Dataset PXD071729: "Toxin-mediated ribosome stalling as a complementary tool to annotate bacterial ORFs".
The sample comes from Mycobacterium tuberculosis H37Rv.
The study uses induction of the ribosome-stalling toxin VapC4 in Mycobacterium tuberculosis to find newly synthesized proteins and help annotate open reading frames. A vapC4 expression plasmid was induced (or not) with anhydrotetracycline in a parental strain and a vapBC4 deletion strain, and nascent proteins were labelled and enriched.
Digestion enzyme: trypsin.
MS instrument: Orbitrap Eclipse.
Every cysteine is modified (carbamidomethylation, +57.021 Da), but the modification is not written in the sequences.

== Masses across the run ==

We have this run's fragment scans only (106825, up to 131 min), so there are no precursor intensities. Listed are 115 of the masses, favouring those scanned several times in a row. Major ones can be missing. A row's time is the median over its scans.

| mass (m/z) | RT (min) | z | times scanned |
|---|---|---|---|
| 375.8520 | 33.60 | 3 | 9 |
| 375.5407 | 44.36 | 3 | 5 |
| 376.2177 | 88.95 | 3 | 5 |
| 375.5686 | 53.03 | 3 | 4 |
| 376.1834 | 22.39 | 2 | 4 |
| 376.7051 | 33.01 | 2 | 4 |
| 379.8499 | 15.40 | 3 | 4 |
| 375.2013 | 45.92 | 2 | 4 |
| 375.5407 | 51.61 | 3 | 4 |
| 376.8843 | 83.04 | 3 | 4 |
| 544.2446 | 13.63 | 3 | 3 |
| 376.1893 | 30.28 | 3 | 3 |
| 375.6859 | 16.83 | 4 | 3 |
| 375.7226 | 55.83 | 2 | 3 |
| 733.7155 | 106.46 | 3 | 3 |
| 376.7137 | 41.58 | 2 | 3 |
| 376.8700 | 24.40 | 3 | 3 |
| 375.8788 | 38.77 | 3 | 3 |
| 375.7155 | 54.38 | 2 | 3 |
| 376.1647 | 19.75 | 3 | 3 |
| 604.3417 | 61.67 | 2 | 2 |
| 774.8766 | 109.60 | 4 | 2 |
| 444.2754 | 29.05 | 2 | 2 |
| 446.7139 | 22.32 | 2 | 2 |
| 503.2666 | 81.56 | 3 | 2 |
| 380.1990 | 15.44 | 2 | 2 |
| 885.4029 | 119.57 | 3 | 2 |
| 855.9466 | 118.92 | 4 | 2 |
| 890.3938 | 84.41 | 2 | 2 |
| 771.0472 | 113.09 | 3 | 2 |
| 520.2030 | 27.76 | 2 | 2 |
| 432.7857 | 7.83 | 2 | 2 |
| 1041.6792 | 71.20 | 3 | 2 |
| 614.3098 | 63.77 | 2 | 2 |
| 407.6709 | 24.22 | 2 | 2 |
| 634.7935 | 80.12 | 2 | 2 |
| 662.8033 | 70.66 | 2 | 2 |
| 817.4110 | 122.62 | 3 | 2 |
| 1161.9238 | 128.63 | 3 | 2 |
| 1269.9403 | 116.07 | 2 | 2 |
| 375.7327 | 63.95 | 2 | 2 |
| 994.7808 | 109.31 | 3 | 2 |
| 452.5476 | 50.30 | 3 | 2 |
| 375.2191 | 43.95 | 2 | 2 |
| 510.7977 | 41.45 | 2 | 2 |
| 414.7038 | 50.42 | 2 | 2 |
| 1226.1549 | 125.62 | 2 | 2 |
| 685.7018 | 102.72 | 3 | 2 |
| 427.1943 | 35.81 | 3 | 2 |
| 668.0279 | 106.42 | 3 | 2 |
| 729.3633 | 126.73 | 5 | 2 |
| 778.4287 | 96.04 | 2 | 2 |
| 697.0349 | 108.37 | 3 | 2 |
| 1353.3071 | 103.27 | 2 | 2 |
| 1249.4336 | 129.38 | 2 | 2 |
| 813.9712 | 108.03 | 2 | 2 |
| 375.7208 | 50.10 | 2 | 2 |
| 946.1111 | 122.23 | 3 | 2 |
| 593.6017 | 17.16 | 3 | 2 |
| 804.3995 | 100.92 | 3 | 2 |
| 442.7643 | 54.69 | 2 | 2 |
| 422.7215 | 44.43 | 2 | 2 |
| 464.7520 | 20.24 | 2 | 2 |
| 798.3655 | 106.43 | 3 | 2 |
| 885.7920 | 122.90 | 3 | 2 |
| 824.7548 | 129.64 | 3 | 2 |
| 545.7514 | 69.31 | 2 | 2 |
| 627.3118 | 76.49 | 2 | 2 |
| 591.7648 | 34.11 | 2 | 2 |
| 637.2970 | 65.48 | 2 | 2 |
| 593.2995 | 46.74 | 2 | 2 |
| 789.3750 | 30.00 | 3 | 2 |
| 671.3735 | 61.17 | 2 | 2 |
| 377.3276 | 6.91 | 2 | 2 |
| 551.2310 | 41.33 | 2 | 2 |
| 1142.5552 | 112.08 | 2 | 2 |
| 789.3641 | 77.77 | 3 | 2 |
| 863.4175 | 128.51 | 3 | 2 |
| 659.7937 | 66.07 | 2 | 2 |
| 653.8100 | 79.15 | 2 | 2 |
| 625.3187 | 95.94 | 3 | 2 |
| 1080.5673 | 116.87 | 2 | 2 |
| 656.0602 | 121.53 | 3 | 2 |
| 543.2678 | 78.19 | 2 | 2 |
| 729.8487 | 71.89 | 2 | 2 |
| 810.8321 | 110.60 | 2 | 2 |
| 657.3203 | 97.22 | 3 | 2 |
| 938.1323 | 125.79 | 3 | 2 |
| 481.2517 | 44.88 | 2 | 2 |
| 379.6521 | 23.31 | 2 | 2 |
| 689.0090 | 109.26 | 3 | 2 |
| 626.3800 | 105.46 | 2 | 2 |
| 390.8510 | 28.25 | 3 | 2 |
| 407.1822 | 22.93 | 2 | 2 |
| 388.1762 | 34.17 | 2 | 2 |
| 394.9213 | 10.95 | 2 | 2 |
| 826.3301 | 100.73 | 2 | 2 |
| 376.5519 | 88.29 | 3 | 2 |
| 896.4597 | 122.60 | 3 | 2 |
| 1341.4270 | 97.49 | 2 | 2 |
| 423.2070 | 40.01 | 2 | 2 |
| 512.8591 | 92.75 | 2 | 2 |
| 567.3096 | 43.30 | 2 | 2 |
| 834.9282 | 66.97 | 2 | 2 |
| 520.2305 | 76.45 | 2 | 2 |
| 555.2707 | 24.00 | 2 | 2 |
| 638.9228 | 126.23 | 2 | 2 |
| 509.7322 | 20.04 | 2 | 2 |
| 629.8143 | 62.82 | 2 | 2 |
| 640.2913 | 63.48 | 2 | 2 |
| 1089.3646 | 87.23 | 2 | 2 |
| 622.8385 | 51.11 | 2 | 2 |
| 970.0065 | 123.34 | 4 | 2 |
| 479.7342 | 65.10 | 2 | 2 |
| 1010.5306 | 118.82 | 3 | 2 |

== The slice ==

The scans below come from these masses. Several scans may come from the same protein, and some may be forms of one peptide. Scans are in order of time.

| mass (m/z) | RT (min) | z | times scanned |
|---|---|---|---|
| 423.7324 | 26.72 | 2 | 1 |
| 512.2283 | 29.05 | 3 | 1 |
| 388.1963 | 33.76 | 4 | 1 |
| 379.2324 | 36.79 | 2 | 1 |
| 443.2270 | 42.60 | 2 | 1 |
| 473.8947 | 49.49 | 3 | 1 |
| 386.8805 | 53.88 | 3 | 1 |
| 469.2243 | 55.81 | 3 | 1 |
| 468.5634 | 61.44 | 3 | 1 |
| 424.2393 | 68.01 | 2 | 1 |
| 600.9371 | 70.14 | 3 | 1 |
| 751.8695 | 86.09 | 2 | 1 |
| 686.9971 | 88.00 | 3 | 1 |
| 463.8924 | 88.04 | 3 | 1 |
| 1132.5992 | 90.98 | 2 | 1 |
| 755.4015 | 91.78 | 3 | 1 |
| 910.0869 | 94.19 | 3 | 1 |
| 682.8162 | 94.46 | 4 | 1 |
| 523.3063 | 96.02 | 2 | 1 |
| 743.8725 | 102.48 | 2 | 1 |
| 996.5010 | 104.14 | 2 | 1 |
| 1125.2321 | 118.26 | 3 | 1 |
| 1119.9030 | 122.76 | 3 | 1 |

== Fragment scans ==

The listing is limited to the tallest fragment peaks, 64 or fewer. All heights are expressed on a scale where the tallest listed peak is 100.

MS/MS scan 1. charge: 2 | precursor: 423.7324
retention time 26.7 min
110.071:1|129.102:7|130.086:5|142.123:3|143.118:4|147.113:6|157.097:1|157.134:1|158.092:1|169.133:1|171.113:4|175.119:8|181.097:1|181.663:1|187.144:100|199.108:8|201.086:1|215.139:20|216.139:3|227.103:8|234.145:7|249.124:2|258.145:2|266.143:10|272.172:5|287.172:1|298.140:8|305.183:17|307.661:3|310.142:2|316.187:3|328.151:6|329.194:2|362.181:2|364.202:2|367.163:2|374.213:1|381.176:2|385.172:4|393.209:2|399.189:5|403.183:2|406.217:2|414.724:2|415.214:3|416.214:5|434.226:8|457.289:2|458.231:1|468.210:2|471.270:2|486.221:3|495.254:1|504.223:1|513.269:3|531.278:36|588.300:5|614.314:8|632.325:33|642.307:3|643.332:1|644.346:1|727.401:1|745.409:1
Candidate: TLTPEASK (confident)
Peak identities:
147.113  y1
234.145  y2
305.183  y3
434.226  y4
531.278  y5
266.143  y5(2+)
632.325  y6
745.409  y7
215.139  b2
316.187  b3
129.102  y1-H2O
130.086  y1-NH3
287.172  y3-H2O
416.214  y4-H2O
513.269  y5-H2O
614.314  y6-H2O
307.661  y6-H2O(2+)
727.401  y7-H2O
364.202  y7-H2O(2+)
187.144  a2
414.724  prec-H2O(2+)
171.113  internal-TP-CO
181.097  internal-TP-H2O
199.108  internal-TP
201.086  internal-EA
227.103  internal-PE
298.140  internal-PEA
310.142  internal-TPE-H2O
328.151  internal-TPE
385.172  internal-PEAS
399.189  internal-TPEA

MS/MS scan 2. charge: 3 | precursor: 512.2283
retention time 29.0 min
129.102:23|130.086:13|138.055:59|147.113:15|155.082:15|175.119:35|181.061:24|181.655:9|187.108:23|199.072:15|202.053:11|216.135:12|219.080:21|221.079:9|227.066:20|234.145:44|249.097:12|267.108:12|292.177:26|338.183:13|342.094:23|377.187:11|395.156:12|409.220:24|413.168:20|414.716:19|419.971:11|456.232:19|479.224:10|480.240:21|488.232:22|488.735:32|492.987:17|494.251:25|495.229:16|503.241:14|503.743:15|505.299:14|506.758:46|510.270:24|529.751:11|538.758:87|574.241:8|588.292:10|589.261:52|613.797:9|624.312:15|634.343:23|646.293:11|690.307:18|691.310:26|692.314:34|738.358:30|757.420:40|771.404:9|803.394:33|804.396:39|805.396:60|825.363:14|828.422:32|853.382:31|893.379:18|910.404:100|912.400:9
Candidate: EDDVTM[Oxidation]GHEATVSK (confident)
Peak identities:
147.113  y1
234.145  y2
505.299  y5
634.343  y6
771.404  y7
828.422  y8
414.716  y8(2+)
488.232  y9(2+)
538.758  y10(2+)
588.292  y11(2+)
129.102  y1-H2O
130.086  y1-NH3
216.135  y2-H2O
456.232  y9-CH4SO(2+)
479.224  y9-H2O(2+)
506.758  y10-CH4SO(2+)
529.751  y10-H2O(2+)
227.066  b2-H2O
342.094  b3-H2O
Looks chimeric with: LGDNNTAYR/2 at m/z 512.25, with y1 175.119, y2 338.183, y3 409.220, y4 510.270, y5 624.312, y6 738.358, y7 853.382, y8 910.404

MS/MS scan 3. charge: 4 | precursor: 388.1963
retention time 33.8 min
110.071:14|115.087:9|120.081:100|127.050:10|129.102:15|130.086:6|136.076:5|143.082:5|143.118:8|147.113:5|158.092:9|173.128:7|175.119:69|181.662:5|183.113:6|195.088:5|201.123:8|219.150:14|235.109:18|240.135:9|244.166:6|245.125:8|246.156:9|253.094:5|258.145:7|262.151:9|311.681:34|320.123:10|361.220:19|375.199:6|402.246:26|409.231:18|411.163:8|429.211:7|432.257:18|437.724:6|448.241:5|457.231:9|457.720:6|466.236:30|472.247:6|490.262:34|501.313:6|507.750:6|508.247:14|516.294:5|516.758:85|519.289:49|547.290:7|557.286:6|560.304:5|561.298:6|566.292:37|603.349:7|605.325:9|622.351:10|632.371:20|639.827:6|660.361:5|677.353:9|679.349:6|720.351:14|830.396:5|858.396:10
Candidate: VGDFVTGHDGRPHR (confident)
Peak identities:
175.119  y1
409.231  y3
622.351  y5
311.681  y5(2+)
437.724  y7(2+)
466.236  y8(2+)
516.758  y9(2+)
566.292  y10(2+)
639.827  y11(2+)
158.092  y1-NH3
605.325  y5-NH3
720.351  y6-NH3
429.211  y7-NH3(2+)
457.231  y8-H2O(2+)
457.720  y8-NH3(2+)
507.750  y9-H2O(2+)
508.247  y9-NH3(2+)
557.286  y10-H2O(2+)
129.102  a2
173.128  internal-VT-CO
183.113  internal-VT-H2O
195.088  internal-GH
201.123  internal-VT
240.135  internal-VTG-H2O
253.094  internal-HD
258.145  internal-VTG
320.123  internal-GDF
411.163  internal-TGHD
448.241  internal-GRPH
110.071  H immonium
120.081  F immonium
Looks chimeric with: AALSAVSR/2 at m/z 387.73, with b2 143.082, y2 262.151, y3 361.220, y4 432.257, y5 519.289, y6 632.371

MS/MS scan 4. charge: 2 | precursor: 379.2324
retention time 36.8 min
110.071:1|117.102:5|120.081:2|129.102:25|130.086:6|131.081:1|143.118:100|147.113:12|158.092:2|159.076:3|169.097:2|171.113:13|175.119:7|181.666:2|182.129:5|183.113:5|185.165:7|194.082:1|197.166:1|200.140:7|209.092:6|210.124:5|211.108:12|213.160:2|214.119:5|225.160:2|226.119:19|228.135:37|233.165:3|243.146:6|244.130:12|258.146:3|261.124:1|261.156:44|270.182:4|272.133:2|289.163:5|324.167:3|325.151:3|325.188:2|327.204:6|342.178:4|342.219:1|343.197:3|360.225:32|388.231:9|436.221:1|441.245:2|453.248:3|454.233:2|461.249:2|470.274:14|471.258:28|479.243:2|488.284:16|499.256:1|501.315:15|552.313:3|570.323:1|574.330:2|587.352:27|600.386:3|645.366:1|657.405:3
Candidate: GLVQVNK (confident)
Peak identities:
147.113  y1
261.156  y2
360.225  y3
488.284  y4
587.352  y5
171.113  b2
270.182  b3
129.102  y1-H2O
130.086  y1-NH3
243.146  y2-H2O
244.130  y2-NH3
343.197  y3-NH3
470.274  y4-H2O
471.258  y4-NH3
570.323  y5-NH3
143.118  a2
185.165  internal-LV-CO
200.140  internal-VQ-CO
213.160  internal-LV
214.119  internal-VN
228.135  internal-VQ
327.204  internal-VQV
342.178  internal-QVN
441.245  internal-VQVN

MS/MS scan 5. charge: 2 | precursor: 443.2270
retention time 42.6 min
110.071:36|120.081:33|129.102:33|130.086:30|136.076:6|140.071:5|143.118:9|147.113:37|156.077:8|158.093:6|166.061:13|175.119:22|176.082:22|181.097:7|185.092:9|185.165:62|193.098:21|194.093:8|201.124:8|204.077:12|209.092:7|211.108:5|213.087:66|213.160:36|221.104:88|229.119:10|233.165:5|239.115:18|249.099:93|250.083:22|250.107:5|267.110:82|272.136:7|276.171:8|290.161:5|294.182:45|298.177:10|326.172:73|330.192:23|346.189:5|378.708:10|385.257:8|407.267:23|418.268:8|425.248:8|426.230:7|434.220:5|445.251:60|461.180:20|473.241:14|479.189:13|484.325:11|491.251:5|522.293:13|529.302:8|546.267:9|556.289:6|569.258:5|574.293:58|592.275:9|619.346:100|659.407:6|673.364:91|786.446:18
Candidate: EHPDIFK (confident)
Peak identities:
147.113  y1
294.182  y2
407.267  y3
522.293  y4
619.346  y5
378.708  y6(2+)
267.110  b2
479.189  b4
592.275  b5
129.102  y1-H2O
130.086  y1-NH3
276.171  y2-H2O
249.099  b2-H2O
461.180  b4-H2O
239.115  a2
434.220  prec-H2O(2+)
326.172  internal-PDI
473.241  internal-PDIF
110.071  H immonium
120.081  F immonium

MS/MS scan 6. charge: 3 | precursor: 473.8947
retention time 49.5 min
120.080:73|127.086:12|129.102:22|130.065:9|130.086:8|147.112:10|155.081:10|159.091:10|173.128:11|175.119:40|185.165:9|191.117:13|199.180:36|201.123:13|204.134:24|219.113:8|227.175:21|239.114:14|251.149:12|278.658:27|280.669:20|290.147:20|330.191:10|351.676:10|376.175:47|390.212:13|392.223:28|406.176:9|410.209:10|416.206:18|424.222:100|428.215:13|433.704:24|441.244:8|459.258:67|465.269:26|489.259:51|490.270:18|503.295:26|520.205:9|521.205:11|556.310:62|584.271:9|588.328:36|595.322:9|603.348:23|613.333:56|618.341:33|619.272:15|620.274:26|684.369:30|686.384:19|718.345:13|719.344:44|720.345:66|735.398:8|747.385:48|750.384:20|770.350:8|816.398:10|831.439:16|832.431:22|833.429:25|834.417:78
Candidate: KNEPDWM[Oxidation]LQSR (fairly confident)
Peak identities:
175.119  y1
390.212  y3
503.295  y4
584.271  b5
770.350  b6
159.091  W immonium
Looks chimeric with: THHLVFAGPPGTGK/3 at m/z 473.59, with y1 147.112, y2 204.134, b2 239.114, b3 376.175, y5 459.258, b4 489.259, y6 556.310, b5 588.328, y7 613.333, y8 684.369, b6 735.398, y9 831.439

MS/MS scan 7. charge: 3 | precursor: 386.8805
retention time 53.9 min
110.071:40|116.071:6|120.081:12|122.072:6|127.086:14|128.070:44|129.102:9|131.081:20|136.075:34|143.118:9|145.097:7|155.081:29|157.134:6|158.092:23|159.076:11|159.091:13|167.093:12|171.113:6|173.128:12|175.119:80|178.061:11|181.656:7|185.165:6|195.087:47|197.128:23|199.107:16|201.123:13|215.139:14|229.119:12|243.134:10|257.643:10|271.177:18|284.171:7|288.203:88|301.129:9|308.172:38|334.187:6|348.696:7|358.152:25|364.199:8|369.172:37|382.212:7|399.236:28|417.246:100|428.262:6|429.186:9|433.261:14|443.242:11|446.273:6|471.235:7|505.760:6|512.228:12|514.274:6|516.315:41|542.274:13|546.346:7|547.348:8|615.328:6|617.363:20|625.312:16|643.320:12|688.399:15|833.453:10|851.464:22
Candidate: LGHYATVELR (confident)
Peak identities:
175.119  y1
288.203  y2
417.246  y3
516.315  y4
617.363  y5
688.399  y6
851.464  y7
171.113  b2
308.172  b3
471.235  b4
542.274  b5
643.320  b6
158.092  y1-NH3
271.177  y2-NH3
399.236  y3-H2O
833.453  y7-H2O
514.274  y9-H2O(2+)
625.312  b6-H2O
143.118  a2
443.242  a4
615.328  a6
167.093  internal-GH-CO
173.128  internal-TV-CO
195.087  internal-GH
201.123  internal-TV
215.139  internal-EL-CO
229.119  internal-VE
243.134  internal-EL
301.129  internal-HY
358.152  internal-GHY
429.186  internal-GHYA
110.071  H immonium
136.075  Y immonium

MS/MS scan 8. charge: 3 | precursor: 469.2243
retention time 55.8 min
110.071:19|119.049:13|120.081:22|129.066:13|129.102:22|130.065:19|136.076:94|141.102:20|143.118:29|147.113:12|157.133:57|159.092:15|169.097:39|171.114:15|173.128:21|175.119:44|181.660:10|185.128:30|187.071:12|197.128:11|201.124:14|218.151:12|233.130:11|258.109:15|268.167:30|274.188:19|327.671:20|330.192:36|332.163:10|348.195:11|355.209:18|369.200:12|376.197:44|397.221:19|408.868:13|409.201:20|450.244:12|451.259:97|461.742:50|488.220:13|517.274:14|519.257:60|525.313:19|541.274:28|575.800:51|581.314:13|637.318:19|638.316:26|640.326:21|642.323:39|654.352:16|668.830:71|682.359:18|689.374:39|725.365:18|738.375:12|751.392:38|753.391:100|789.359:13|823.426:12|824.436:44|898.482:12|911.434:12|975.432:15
Candidate: YPAVWM[Oxidation]TGEHAK (confident)
Peak identities:
147.113  y1
218.151  y2
355.209  y3
541.274  y5
642.323  y6
789.359  y7
975.432  y8
488.220  y8(2+)
332.163  b3
129.102  y1-H2O
201.124  y2-NH3
725.365  y7-CH4SO
911.434  y8-CH4SO
233.130  a2
110.071  H immonium
136.076  Y immonium
159.092  W immonium

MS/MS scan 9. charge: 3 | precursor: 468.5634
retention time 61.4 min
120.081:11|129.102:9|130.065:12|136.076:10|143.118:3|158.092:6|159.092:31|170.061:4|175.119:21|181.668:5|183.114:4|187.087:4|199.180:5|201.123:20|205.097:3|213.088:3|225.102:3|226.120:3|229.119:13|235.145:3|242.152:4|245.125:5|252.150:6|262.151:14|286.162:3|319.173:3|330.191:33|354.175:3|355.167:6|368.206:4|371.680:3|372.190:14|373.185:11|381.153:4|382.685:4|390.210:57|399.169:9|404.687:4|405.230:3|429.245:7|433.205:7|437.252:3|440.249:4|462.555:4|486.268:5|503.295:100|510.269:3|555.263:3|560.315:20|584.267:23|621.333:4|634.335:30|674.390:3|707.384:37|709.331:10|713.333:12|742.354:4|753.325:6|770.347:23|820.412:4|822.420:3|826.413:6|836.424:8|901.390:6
Relative to scan 6, this peptide measures about 15.99 Da lighter. The peaks in common include that scan's b5, b6, y1, y3 and y4.
Candidate: KNEPDWMLQSR (confident)
Peak identities:
175.119  y1
262.151  y2
390.210  y3
503.295  y4
252.150  y4(2+)
634.335  y5
820.412  y6
372.190  b3
584.267  b5
770.347  b6
901.390  b7
158.092  y1-NH3
245.125  y2-NH3
373.185  y3-NH3
486.268  y4-NH3
226.120  b2-NH3
354.175  b3-H2O
753.325  b6-NH3
742.354  a6
462.555  prec-H2O(3+)
213.088  internal-PD
242.152  internal-LQ
399.169  internal-PDW
159.092  W immonium
Looks chimeric with: VEFGIASGR/2 at m/z 468.25, with b2 229.119, y3 319.173, y6 560.315, y7 707.384, y8 836.424

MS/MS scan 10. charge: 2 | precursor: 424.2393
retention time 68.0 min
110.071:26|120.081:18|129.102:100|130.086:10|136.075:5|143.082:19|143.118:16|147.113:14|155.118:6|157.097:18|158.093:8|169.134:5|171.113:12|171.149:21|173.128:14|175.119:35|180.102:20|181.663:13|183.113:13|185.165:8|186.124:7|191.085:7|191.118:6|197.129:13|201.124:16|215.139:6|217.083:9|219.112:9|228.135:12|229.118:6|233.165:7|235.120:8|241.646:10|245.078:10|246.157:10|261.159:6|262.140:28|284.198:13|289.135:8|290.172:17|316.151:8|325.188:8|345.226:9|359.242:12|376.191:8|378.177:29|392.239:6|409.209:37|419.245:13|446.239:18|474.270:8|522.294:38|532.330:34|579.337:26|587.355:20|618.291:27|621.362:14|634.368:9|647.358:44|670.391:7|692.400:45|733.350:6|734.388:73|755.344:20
Candidate: LSDLLMR (confident)
Peak identities:
175.119  y1
419.245  y3
532.330  y4
647.358  y5
734.388  y6
201.124  b2
316.151  b3
158.093  y1-NH3
289.135  y2-NH3
183.113  b2-H2O
173.128  a2
Looks chimeric with: GVAVIFDK/2 at m/z 424.75, with y1 147.113, b2 157.097, b3 228.135, y2 262.140, y3 409.209, y4 522.294, b6 587.355, y5 621.362, y6 692.400

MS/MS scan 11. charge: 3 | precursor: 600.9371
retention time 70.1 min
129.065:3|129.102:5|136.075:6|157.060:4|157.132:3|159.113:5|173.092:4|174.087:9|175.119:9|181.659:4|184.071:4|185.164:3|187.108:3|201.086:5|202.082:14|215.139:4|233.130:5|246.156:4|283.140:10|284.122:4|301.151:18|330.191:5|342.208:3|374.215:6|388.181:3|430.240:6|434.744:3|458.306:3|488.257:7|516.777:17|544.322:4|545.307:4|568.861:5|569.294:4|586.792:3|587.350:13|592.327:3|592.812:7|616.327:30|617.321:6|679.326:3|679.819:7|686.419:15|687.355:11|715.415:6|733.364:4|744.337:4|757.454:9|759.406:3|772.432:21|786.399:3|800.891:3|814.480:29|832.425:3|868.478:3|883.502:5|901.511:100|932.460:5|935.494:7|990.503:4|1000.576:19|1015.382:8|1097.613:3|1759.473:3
Candidate: YGYGWADSDVAGANAQR (fairly confident)
Peak identities:
175.119  y1
374.215  y3
488.257  y4
687.355  y7
1015.382  b9
136.075  Y immonium
Looks chimeric with: NSVSGAVEVLAR/2 at m/z 601.33, with b2 202.082, y2 246.156, b3 301.151, b4 388.181, y4 458.306, y5 587.350, y6 686.419, y7 757.454, y8 814.480, y9 901.511, y10 1000.576

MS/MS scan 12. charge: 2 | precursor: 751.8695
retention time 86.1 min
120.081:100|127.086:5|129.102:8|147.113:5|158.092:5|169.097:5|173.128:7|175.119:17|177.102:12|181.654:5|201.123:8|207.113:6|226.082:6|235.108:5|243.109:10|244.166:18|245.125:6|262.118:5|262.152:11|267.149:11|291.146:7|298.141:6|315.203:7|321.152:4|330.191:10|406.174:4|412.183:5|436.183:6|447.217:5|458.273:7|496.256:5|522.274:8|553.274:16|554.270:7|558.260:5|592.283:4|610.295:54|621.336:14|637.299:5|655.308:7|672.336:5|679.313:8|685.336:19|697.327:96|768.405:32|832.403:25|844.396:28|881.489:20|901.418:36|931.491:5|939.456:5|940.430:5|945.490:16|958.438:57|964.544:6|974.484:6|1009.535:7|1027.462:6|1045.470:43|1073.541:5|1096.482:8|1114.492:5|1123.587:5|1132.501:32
Candidate: VSENQLFYLM[Oxidation]SR (confident)
Peak identities:
175.119  y1
262.152  y2
522.274  y4
685.336  y5
832.403  y6
945.490  y7
1073.541  y8
558.260  b5
158.092  y1-NH3
245.125  y2-NH3
458.273  y4-CH4SO
621.336  y5-CH4SO
768.405  y6-CH4SO
881.489  y7-CH4SO
1123.587  y9-CH4SO
169.097  b2-H2O
298.141  b3-H2O
412.183  b4-H2O
120.081  F immonium

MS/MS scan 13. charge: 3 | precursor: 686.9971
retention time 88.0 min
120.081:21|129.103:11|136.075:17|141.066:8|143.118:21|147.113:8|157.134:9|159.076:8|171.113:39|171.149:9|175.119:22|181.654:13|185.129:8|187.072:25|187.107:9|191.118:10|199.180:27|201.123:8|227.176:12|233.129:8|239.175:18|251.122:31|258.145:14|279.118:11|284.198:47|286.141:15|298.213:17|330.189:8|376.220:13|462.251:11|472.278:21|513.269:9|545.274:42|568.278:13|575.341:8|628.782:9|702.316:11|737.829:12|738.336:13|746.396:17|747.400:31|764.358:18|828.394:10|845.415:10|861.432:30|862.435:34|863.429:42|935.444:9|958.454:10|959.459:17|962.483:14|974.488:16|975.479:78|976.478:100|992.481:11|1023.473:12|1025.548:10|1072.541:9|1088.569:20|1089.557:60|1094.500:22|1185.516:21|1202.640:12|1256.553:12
Candidate: GEVLSVAFAGEDQHQDTGAK (fairly confident)
Peak identities:
147.113  y1
376.220  y4
1185.516  y11
1256.553  y12
628.782  y12(2+)
702.316  y13(2+)
737.829  y14(2+)
187.072  b2
286.141  b3
129.103  y1-H2O
201.123  y2-NH3
992.481  y19-H2O(2+)
159.076  a2
258.145  a3
120.081  F immonium
738.336  y14(2+) M+1
Looks chimeric with: VALINNGNLGMVR/2 at m/z 685.88, with b2 171.113, y1 175.119, b3 284.198, y4 462.251, y7 746.396, y9 974.488

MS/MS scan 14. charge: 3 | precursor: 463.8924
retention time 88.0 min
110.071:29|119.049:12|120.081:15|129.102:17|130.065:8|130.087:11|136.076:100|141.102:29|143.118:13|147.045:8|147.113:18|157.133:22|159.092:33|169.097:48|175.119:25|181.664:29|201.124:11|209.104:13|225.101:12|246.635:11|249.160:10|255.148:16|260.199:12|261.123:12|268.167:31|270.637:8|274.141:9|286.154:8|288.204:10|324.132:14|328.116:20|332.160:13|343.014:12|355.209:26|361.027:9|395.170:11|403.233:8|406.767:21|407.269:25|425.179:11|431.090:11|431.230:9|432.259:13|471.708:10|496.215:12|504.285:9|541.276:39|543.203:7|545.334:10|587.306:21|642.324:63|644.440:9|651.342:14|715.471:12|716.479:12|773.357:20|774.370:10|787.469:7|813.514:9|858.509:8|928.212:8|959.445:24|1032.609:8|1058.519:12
Compared with scan 8, the neutral mass is about 16.00 Da lighter. The peaks in common include that scan's b3, y1, y3, y5 and y6. Moved by the same mass: scan 8's y7 to 773.357, y8 to 959.445.
Candidate: YPAVWMTGEHAK (confident)
Peak identities:
147.113  y1
355.209  y3
541.276  y5
642.324  y6
773.357  y7
959.445  y8
1058.519  y9
261.123  b2
332.160  b3
431.230  b4
129.102  y1-H2O
130.087  y1-NH3
201.124  y2-NH3
471.708  y8-NH3(2+)
403.233  a4
268.167  internal-PAV
324.132  internal-GEH
395.170  internal-GEHA
425.179  internal-TGEH
110.071  H immonium
136.076  Y immonium
159.092  W immonium

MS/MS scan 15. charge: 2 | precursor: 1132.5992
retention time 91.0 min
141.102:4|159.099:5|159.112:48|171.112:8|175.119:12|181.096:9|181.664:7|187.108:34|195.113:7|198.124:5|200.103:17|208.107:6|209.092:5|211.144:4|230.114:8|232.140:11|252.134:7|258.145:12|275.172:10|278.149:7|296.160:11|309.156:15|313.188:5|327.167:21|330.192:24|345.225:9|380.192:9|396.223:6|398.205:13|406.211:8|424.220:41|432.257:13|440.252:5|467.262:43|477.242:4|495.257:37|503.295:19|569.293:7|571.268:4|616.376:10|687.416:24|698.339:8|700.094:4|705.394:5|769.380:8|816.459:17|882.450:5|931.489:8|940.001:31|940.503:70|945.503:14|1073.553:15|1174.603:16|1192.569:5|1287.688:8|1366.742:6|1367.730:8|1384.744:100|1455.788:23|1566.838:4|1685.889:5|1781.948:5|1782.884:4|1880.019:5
Candidate: SVAQPPTQAPLTQEEAIASLGR (confident)
Peak identities:
175.119  y1
232.140  y2
345.225  y3
432.257  y4
503.295  y5
616.376  y6
687.416  y7
816.459  y8
945.503  y9
1073.553  y10
1174.603  y11
1287.688  y12
1384.744  y13
1455.788  y14
1781.948  y17
940.001  y18(2+)
187.108  b2
258.145  b3
1366.742  y13-H2O
1367.730  y13-NH3
931.489  y18-NH3(2+)
159.112  a2
171.112  internal-VA
195.113  internal-PP
200.103  internal-AQ
211.144  internal-PL
230.114  internal-TQ
278.149  internal-PPT-H2O
296.160  internal-PPT
309.156  internal-PTQ-H2O
327.167  internal-PTQ
396.223  internal-VAQP
398.205  internal-PTQA
424.220  internal-QPPT
440.252  internal-PLTQ
495.257  internal-PPTQA
569.293  internal-PLTQE
698.339  internal-PLTQEE

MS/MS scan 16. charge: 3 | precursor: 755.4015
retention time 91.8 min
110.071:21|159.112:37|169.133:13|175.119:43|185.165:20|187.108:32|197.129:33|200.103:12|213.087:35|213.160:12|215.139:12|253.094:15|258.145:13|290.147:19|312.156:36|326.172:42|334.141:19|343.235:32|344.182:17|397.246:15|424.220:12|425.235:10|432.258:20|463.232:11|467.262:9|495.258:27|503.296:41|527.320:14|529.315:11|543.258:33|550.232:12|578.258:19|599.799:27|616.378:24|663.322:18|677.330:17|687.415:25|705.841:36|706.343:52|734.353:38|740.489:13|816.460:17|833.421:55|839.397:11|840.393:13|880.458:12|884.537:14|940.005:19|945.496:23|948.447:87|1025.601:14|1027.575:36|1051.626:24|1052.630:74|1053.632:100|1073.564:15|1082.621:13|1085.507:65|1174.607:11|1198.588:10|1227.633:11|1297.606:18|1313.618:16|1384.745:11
The same neutral mass as scan 15, at another charge. The peaks in common include scan 15's y6, y7, y8, y9, y10, y11, y13 and y18(2+).
Candidate: SVAQPPTQAPLTQEEAIASLGR (confident)
Peak identities:
175.119  y1
432.258  y4
503.296  y5
616.378  y6
687.415  y7
816.460  y8
945.496  y9
1073.564  y10
1174.607  y11
1384.745  y13
940.005  y18(2+)
187.108  b2
258.145  b3
880.458  b9
159.112  a2
424.220  internal-QPPT
495.258  internal-PPTQA
Looks chimeric with: VPDIHDVALMEDR/2 at m/z 755.37, with b2 197.129, y2 290.147, b3 312.156, y4 550.232, b6 677.330, y6 734.353, y7 833.421, y8 948.447, y9 1085.507, y10 1198.588, y11 1313.618

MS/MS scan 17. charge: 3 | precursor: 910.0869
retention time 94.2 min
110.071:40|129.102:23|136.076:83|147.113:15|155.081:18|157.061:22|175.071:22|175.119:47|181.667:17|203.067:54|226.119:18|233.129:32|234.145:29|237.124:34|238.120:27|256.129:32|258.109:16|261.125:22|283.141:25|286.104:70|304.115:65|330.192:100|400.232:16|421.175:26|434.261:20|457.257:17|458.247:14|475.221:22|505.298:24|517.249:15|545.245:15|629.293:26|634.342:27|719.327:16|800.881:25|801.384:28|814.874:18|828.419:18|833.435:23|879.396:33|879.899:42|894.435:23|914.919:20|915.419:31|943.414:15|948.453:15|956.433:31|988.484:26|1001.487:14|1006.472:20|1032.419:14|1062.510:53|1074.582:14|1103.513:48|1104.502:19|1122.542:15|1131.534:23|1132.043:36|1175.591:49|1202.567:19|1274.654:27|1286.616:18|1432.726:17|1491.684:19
Relative to scan 2, this peptide measures about 1193.58 Da heavier. Shared peaks include that scan's y1, y2, y5, y6 and y8.
Candidate: SDTYPYVDIREDDVTMGHEATVSK (fairly confident)
Peak identities:
147.113  y1
234.145  y2
434.261  y4
505.298  y5
634.342  y6
828.419  y8
894.435  y16(2+)
1001.487  y18(2+)
1131.534  y20(2+)
203.067  b2
304.115  b3
129.102  y1-H2O
629.293  y12-NH3(2+)
1122.542  y20-H2O(2+)
286.104  b3-H2O
175.071  a2
475.221  internal-PYVD
110.071  H immonium
136.076  Y immonium
1132.043  y20(2+) M+1

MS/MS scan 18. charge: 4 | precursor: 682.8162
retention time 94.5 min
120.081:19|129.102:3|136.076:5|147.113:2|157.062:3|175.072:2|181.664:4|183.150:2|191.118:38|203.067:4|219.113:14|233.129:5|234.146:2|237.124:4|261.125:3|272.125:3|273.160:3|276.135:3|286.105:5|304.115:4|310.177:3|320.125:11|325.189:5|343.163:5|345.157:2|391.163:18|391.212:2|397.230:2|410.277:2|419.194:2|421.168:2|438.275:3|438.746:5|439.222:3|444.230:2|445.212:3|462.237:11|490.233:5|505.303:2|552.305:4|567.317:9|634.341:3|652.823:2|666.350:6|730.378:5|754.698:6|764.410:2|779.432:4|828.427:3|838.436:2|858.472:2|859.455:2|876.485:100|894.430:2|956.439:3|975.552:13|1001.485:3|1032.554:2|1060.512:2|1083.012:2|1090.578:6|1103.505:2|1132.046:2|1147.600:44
Same neutral mass as scan 17, in a different charge state and at about the same time. The peaks in common include that scan's b3, y1, y2, y5, y6, y8, y16(2+) and y18(2+).
Candidate: SDTYPYVDIREDDVTMGHEATVSK (fairly confident)
Peak identities:
147.113  y1
234.146  y2
505.303  y5
634.341  y6
828.427  y8
1060.512  y10
894.430  y16(2+)
1001.485  y18(2+)
1083.012  y19(2+)
754.698  y20(3+)
203.067  b2
304.115  b3
129.102  y1-H2O
286.105  b3-H2O
175.072  a2
136.076  Y immonium
Looks chimeric with: AFGDVPLNLEYK/2 at m/z 683.36, with b2 219.113, b3 276.135, y2 310.177, b4 391.163, y3 439.222, b5 490.233, y4 552.305, y5 666.350, y6 779.432, y7 876.485, y8 975.552, y9 1090.578, y10 1147.600

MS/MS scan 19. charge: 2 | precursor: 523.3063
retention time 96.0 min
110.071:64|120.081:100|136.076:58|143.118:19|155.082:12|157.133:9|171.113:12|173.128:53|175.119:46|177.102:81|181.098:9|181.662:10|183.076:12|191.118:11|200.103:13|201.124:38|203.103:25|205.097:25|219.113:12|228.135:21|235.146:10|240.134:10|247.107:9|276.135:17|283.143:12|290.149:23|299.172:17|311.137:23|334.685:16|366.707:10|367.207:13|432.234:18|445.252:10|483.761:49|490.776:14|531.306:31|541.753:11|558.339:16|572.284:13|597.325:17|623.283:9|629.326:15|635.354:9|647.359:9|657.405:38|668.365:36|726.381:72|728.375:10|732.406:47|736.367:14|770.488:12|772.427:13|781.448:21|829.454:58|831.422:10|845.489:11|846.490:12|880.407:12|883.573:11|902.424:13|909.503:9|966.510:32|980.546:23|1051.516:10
Candidate: TVLPLEFAR (confident)
Peak identities:
175.119  y1
635.354  y5
732.406  y6
366.707  y6(2+)
845.489  y7
201.124  b2
173.128  a2
120.081  F immonium
846.490  y7 M+1
Looks chimeric with: QAQYVAQLHVWAR/3 at m/z 523.95, with b2 200.103, y3 432.234, y4 531.306, y5 668.365, y6 781.448, y7 909.503, y8 980.546

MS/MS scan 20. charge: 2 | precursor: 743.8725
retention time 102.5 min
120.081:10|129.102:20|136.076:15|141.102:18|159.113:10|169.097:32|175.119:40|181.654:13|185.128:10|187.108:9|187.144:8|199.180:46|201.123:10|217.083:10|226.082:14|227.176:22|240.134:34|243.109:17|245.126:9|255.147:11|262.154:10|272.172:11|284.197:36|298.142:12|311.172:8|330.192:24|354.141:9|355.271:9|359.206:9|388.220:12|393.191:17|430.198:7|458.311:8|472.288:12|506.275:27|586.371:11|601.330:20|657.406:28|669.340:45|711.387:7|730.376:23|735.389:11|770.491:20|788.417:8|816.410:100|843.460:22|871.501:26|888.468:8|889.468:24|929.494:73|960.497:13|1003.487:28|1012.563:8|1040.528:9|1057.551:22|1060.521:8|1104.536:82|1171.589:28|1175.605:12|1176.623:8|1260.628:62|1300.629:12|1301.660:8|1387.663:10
Against scan 12, the neutral mass is about 15.99 Da lighter. The peaks in common include that scan's y1 and y2. Shifted by that mass: that scan's y4 to 506.275, y5 to 669.340, y6 to 816.410, y7 to 929.494, y8 to 1057.551.
Candidate: VSENQLFYLMSR (confident)
Peak identities:
175.119  y1
262.154  y2
393.191  y3
506.275  y4
669.340  y5
816.410  y6
929.494  y7
1057.551  y8
1171.589  y9
1300.629  y10
1387.663  y11
187.108  b2
430.198  b4
245.126  y2-NH3
1040.528  y8-NH3
169.097  b2-H2O
298.142  b3-H2O
159.113  a2
120.081  F immonium
136.076  Y immonium
Looks chimeric with: LLGVTCLEELSPR/2 at m/z 743.90, with b2 227.176, y2 272.172, b3 284.197, y3 359.206, y4 472.288, y5 601.330, y6 730.376, y7 843.460, y8 1003.487, y9 1104.536, y11 1260.628

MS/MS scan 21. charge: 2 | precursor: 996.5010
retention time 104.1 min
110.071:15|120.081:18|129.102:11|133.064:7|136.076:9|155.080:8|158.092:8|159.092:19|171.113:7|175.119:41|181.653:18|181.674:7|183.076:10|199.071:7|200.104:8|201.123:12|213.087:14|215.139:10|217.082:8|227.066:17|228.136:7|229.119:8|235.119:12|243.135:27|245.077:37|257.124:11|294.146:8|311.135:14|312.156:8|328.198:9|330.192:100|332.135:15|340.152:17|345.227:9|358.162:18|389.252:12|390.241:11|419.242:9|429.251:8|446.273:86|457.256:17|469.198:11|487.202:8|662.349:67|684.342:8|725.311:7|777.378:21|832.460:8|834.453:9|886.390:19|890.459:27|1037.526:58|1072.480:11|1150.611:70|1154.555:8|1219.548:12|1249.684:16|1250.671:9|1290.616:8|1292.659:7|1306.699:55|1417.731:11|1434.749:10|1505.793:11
Candidate: EDLEAQGVIFLDTDTGLR (confident)
Peak identities:
175.119  y1
345.227  y3
446.273  y4
662.349  y6
777.378  y7
890.459  y8
1037.526  y9
1150.611  y10
1249.684  y11
1306.699  y12
1434.749  y13
1505.793  y14
245.077  b2
358.162  b3
487.202  b4
158.092  y1-NH3
328.198  y3-NH3
429.251  y4-NH3
1417.731  y13-NH3
227.066  b2-H2O
340.152  b3-H2O
469.198  b4-H2O
725.311  b7-H2O
217.082  a2
171.113  internal-GL
200.104  internal-AQ
201.123  internal-DL-CO
215.139  internal-LE-CO
229.119  internal-DL
243.135  internal-LE
257.124  internal-AQG
120.081  F immonium

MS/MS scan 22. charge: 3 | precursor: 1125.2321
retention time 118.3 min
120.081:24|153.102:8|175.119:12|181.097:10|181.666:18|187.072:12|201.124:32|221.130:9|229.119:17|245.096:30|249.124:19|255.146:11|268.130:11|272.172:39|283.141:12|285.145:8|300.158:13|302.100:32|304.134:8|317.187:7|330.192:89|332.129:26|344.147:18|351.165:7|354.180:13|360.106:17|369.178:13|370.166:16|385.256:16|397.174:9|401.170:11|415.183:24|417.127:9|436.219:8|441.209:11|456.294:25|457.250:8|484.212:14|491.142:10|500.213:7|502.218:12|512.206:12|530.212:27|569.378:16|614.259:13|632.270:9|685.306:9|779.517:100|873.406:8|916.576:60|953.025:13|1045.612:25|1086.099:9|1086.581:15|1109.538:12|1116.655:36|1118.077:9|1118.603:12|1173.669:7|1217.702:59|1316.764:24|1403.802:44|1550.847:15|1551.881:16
Candidate: DLDGELFTFTPM[Oxidation]SPANAFSVTAEHPLLAIPR (confident)
Peak identities:
175.119  y1
272.172  y2
385.256  y3
456.294  y4
569.378  y5
779.517  y7
916.576  y8
1045.612  y9
1116.655  y10
1217.702  y11
1316.764  y12
1403.802  y13
1118.077  y21(2+)
229.119  b2
344.147  b3
401.170  b4
530.212  b5
255.146  y2-NH3
873.406  b8-H2O
201.124  a2
502.218  a5
187.072  internal-GE
221.130  internal-FT-CO
245.096  internal-PM[Oxidation]
249.124  internal-FT
283.141  internal-PAN
300.158  internal-GEL
302.100  internal-DGE
332.129  internal-PM[Oxidation]S
354.180  internal-PANA
415.183  internal-LDGE
614.259  internal-PM[Oxidation]SPAN
120.081  F immonium

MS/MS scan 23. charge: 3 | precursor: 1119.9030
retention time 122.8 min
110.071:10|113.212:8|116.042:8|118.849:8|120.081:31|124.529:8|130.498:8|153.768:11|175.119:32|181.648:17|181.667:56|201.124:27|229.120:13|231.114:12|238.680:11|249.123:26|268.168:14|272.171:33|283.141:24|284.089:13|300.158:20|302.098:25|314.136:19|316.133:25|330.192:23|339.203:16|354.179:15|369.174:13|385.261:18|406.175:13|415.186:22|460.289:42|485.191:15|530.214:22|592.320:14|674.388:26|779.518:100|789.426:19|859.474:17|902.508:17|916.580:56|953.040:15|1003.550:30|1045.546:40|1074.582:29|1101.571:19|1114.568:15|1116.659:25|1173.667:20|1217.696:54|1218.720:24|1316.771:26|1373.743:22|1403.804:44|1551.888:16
Compared with scan 22, the neutral mass is about 15.99 Da lighter. Shared peaks include that scan's y2, y3, y7, y8, y10, y11, y12 and y13.
Candidate: DLDGELFTFTPMSPANAFSVTAEHPLLAIPR (fairly confident)
Peak identities:
175.119  y1
272.171  y2
385.261  y3
779.518  y7
916.580  y8
1116.659  y10
1217.696  y11
1316.771  y12
1403.804  y13
229.120  b2
530.214  b5
859.474  y16-H2O(2+)
1101.571  y21-NH3(2+)
201.124  a2
231.114  internal-FT-H2O
249.123  internal-FT
283.141  internal-PAN
284.089  internal-DGE-H2O
300.158  internal-GEL
302.098  internal-DGE
316.133  internal-PMS
354.179  internal-PANA
415.186  internal-LDGE
110.071  H immonium
120.081  F immonium

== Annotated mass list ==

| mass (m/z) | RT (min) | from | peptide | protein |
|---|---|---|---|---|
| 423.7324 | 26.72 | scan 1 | TLTPEASK | Rv1461 |
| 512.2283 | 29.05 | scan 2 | EDDVTM[Oxidation]GHEATVSK | Rv1461 |
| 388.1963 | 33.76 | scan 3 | VGDFVTGHDGRPHR | Rv1461 |
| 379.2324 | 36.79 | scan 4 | GLVQVNK | Rv1461 |
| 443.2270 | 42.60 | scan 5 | EHPDIFK | Rv1461 |
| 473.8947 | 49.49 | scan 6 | KNEPDWM[Oxidation]LQSR | Rv1461 |
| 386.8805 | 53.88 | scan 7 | LGHYATVELR | Rv1461 |
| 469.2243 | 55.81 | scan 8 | YPAVWM[Oxidation]TGEHAK | Rv1461 |
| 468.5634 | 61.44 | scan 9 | KNEPDWMLQSR | Rv1461 |
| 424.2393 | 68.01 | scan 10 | LSDLLMR | Rv1461 |
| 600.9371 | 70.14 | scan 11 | YGYGWADSDVAGANAQR | Rv1461 |
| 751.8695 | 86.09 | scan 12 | VSENQLFYLM[Oxidation]SR | Rv1461 |
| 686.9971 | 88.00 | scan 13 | GEVLSVAFAGEDQHQDTGAK | Rv1461 |
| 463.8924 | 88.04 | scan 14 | YPAVWMTGEHAK | Rv1461 |
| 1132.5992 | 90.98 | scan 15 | SVAQPPTQAPLTQEEAIASLGR | Rv1461 |
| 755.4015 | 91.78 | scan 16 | SVAQPPTQAPLTQEEAIASLGR | Rv1461 |
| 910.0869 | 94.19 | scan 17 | SDTYPYVDIREDDVTMGHEATVSK | Rv1461 |
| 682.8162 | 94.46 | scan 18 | SDTYPYVDIREDDVTMGHEATVSK | Rv1461 |
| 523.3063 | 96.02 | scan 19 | TVLPLEFAR | Rv1461 |
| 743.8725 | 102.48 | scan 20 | VSENQLFYLMSR | Rv1461 |
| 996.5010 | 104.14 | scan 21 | EDLEAQGVIFLDTDTGLR | Rv1461 |
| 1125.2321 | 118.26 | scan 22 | DLDGELFTFTPM[Oxidation]SPANAFSVTAEHPLLAIPR | Rv1461 |
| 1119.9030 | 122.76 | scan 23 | DLDGELFTFTPMSPANAFSVTAEHPLLAIPR | Rv1461 |

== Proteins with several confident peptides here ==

- Scans 1, 2, 3, 4, 5, 6, 7, 8, 9, 10, 11, 12, 13, 14, 15, 16, 17, 18, 19, 20, 21, 22 and 23: 17 peptides of Iron-sulfur cluster assembly SufBD family protein Rv1461 (Rv1461, P9WFP7). These scans cover residues 2-48, 62-72, 156-180, 275-288, 296-326, 379-387, 471-477, 526-535, 680-711, 739-745 and 767-802 of its 846 residues.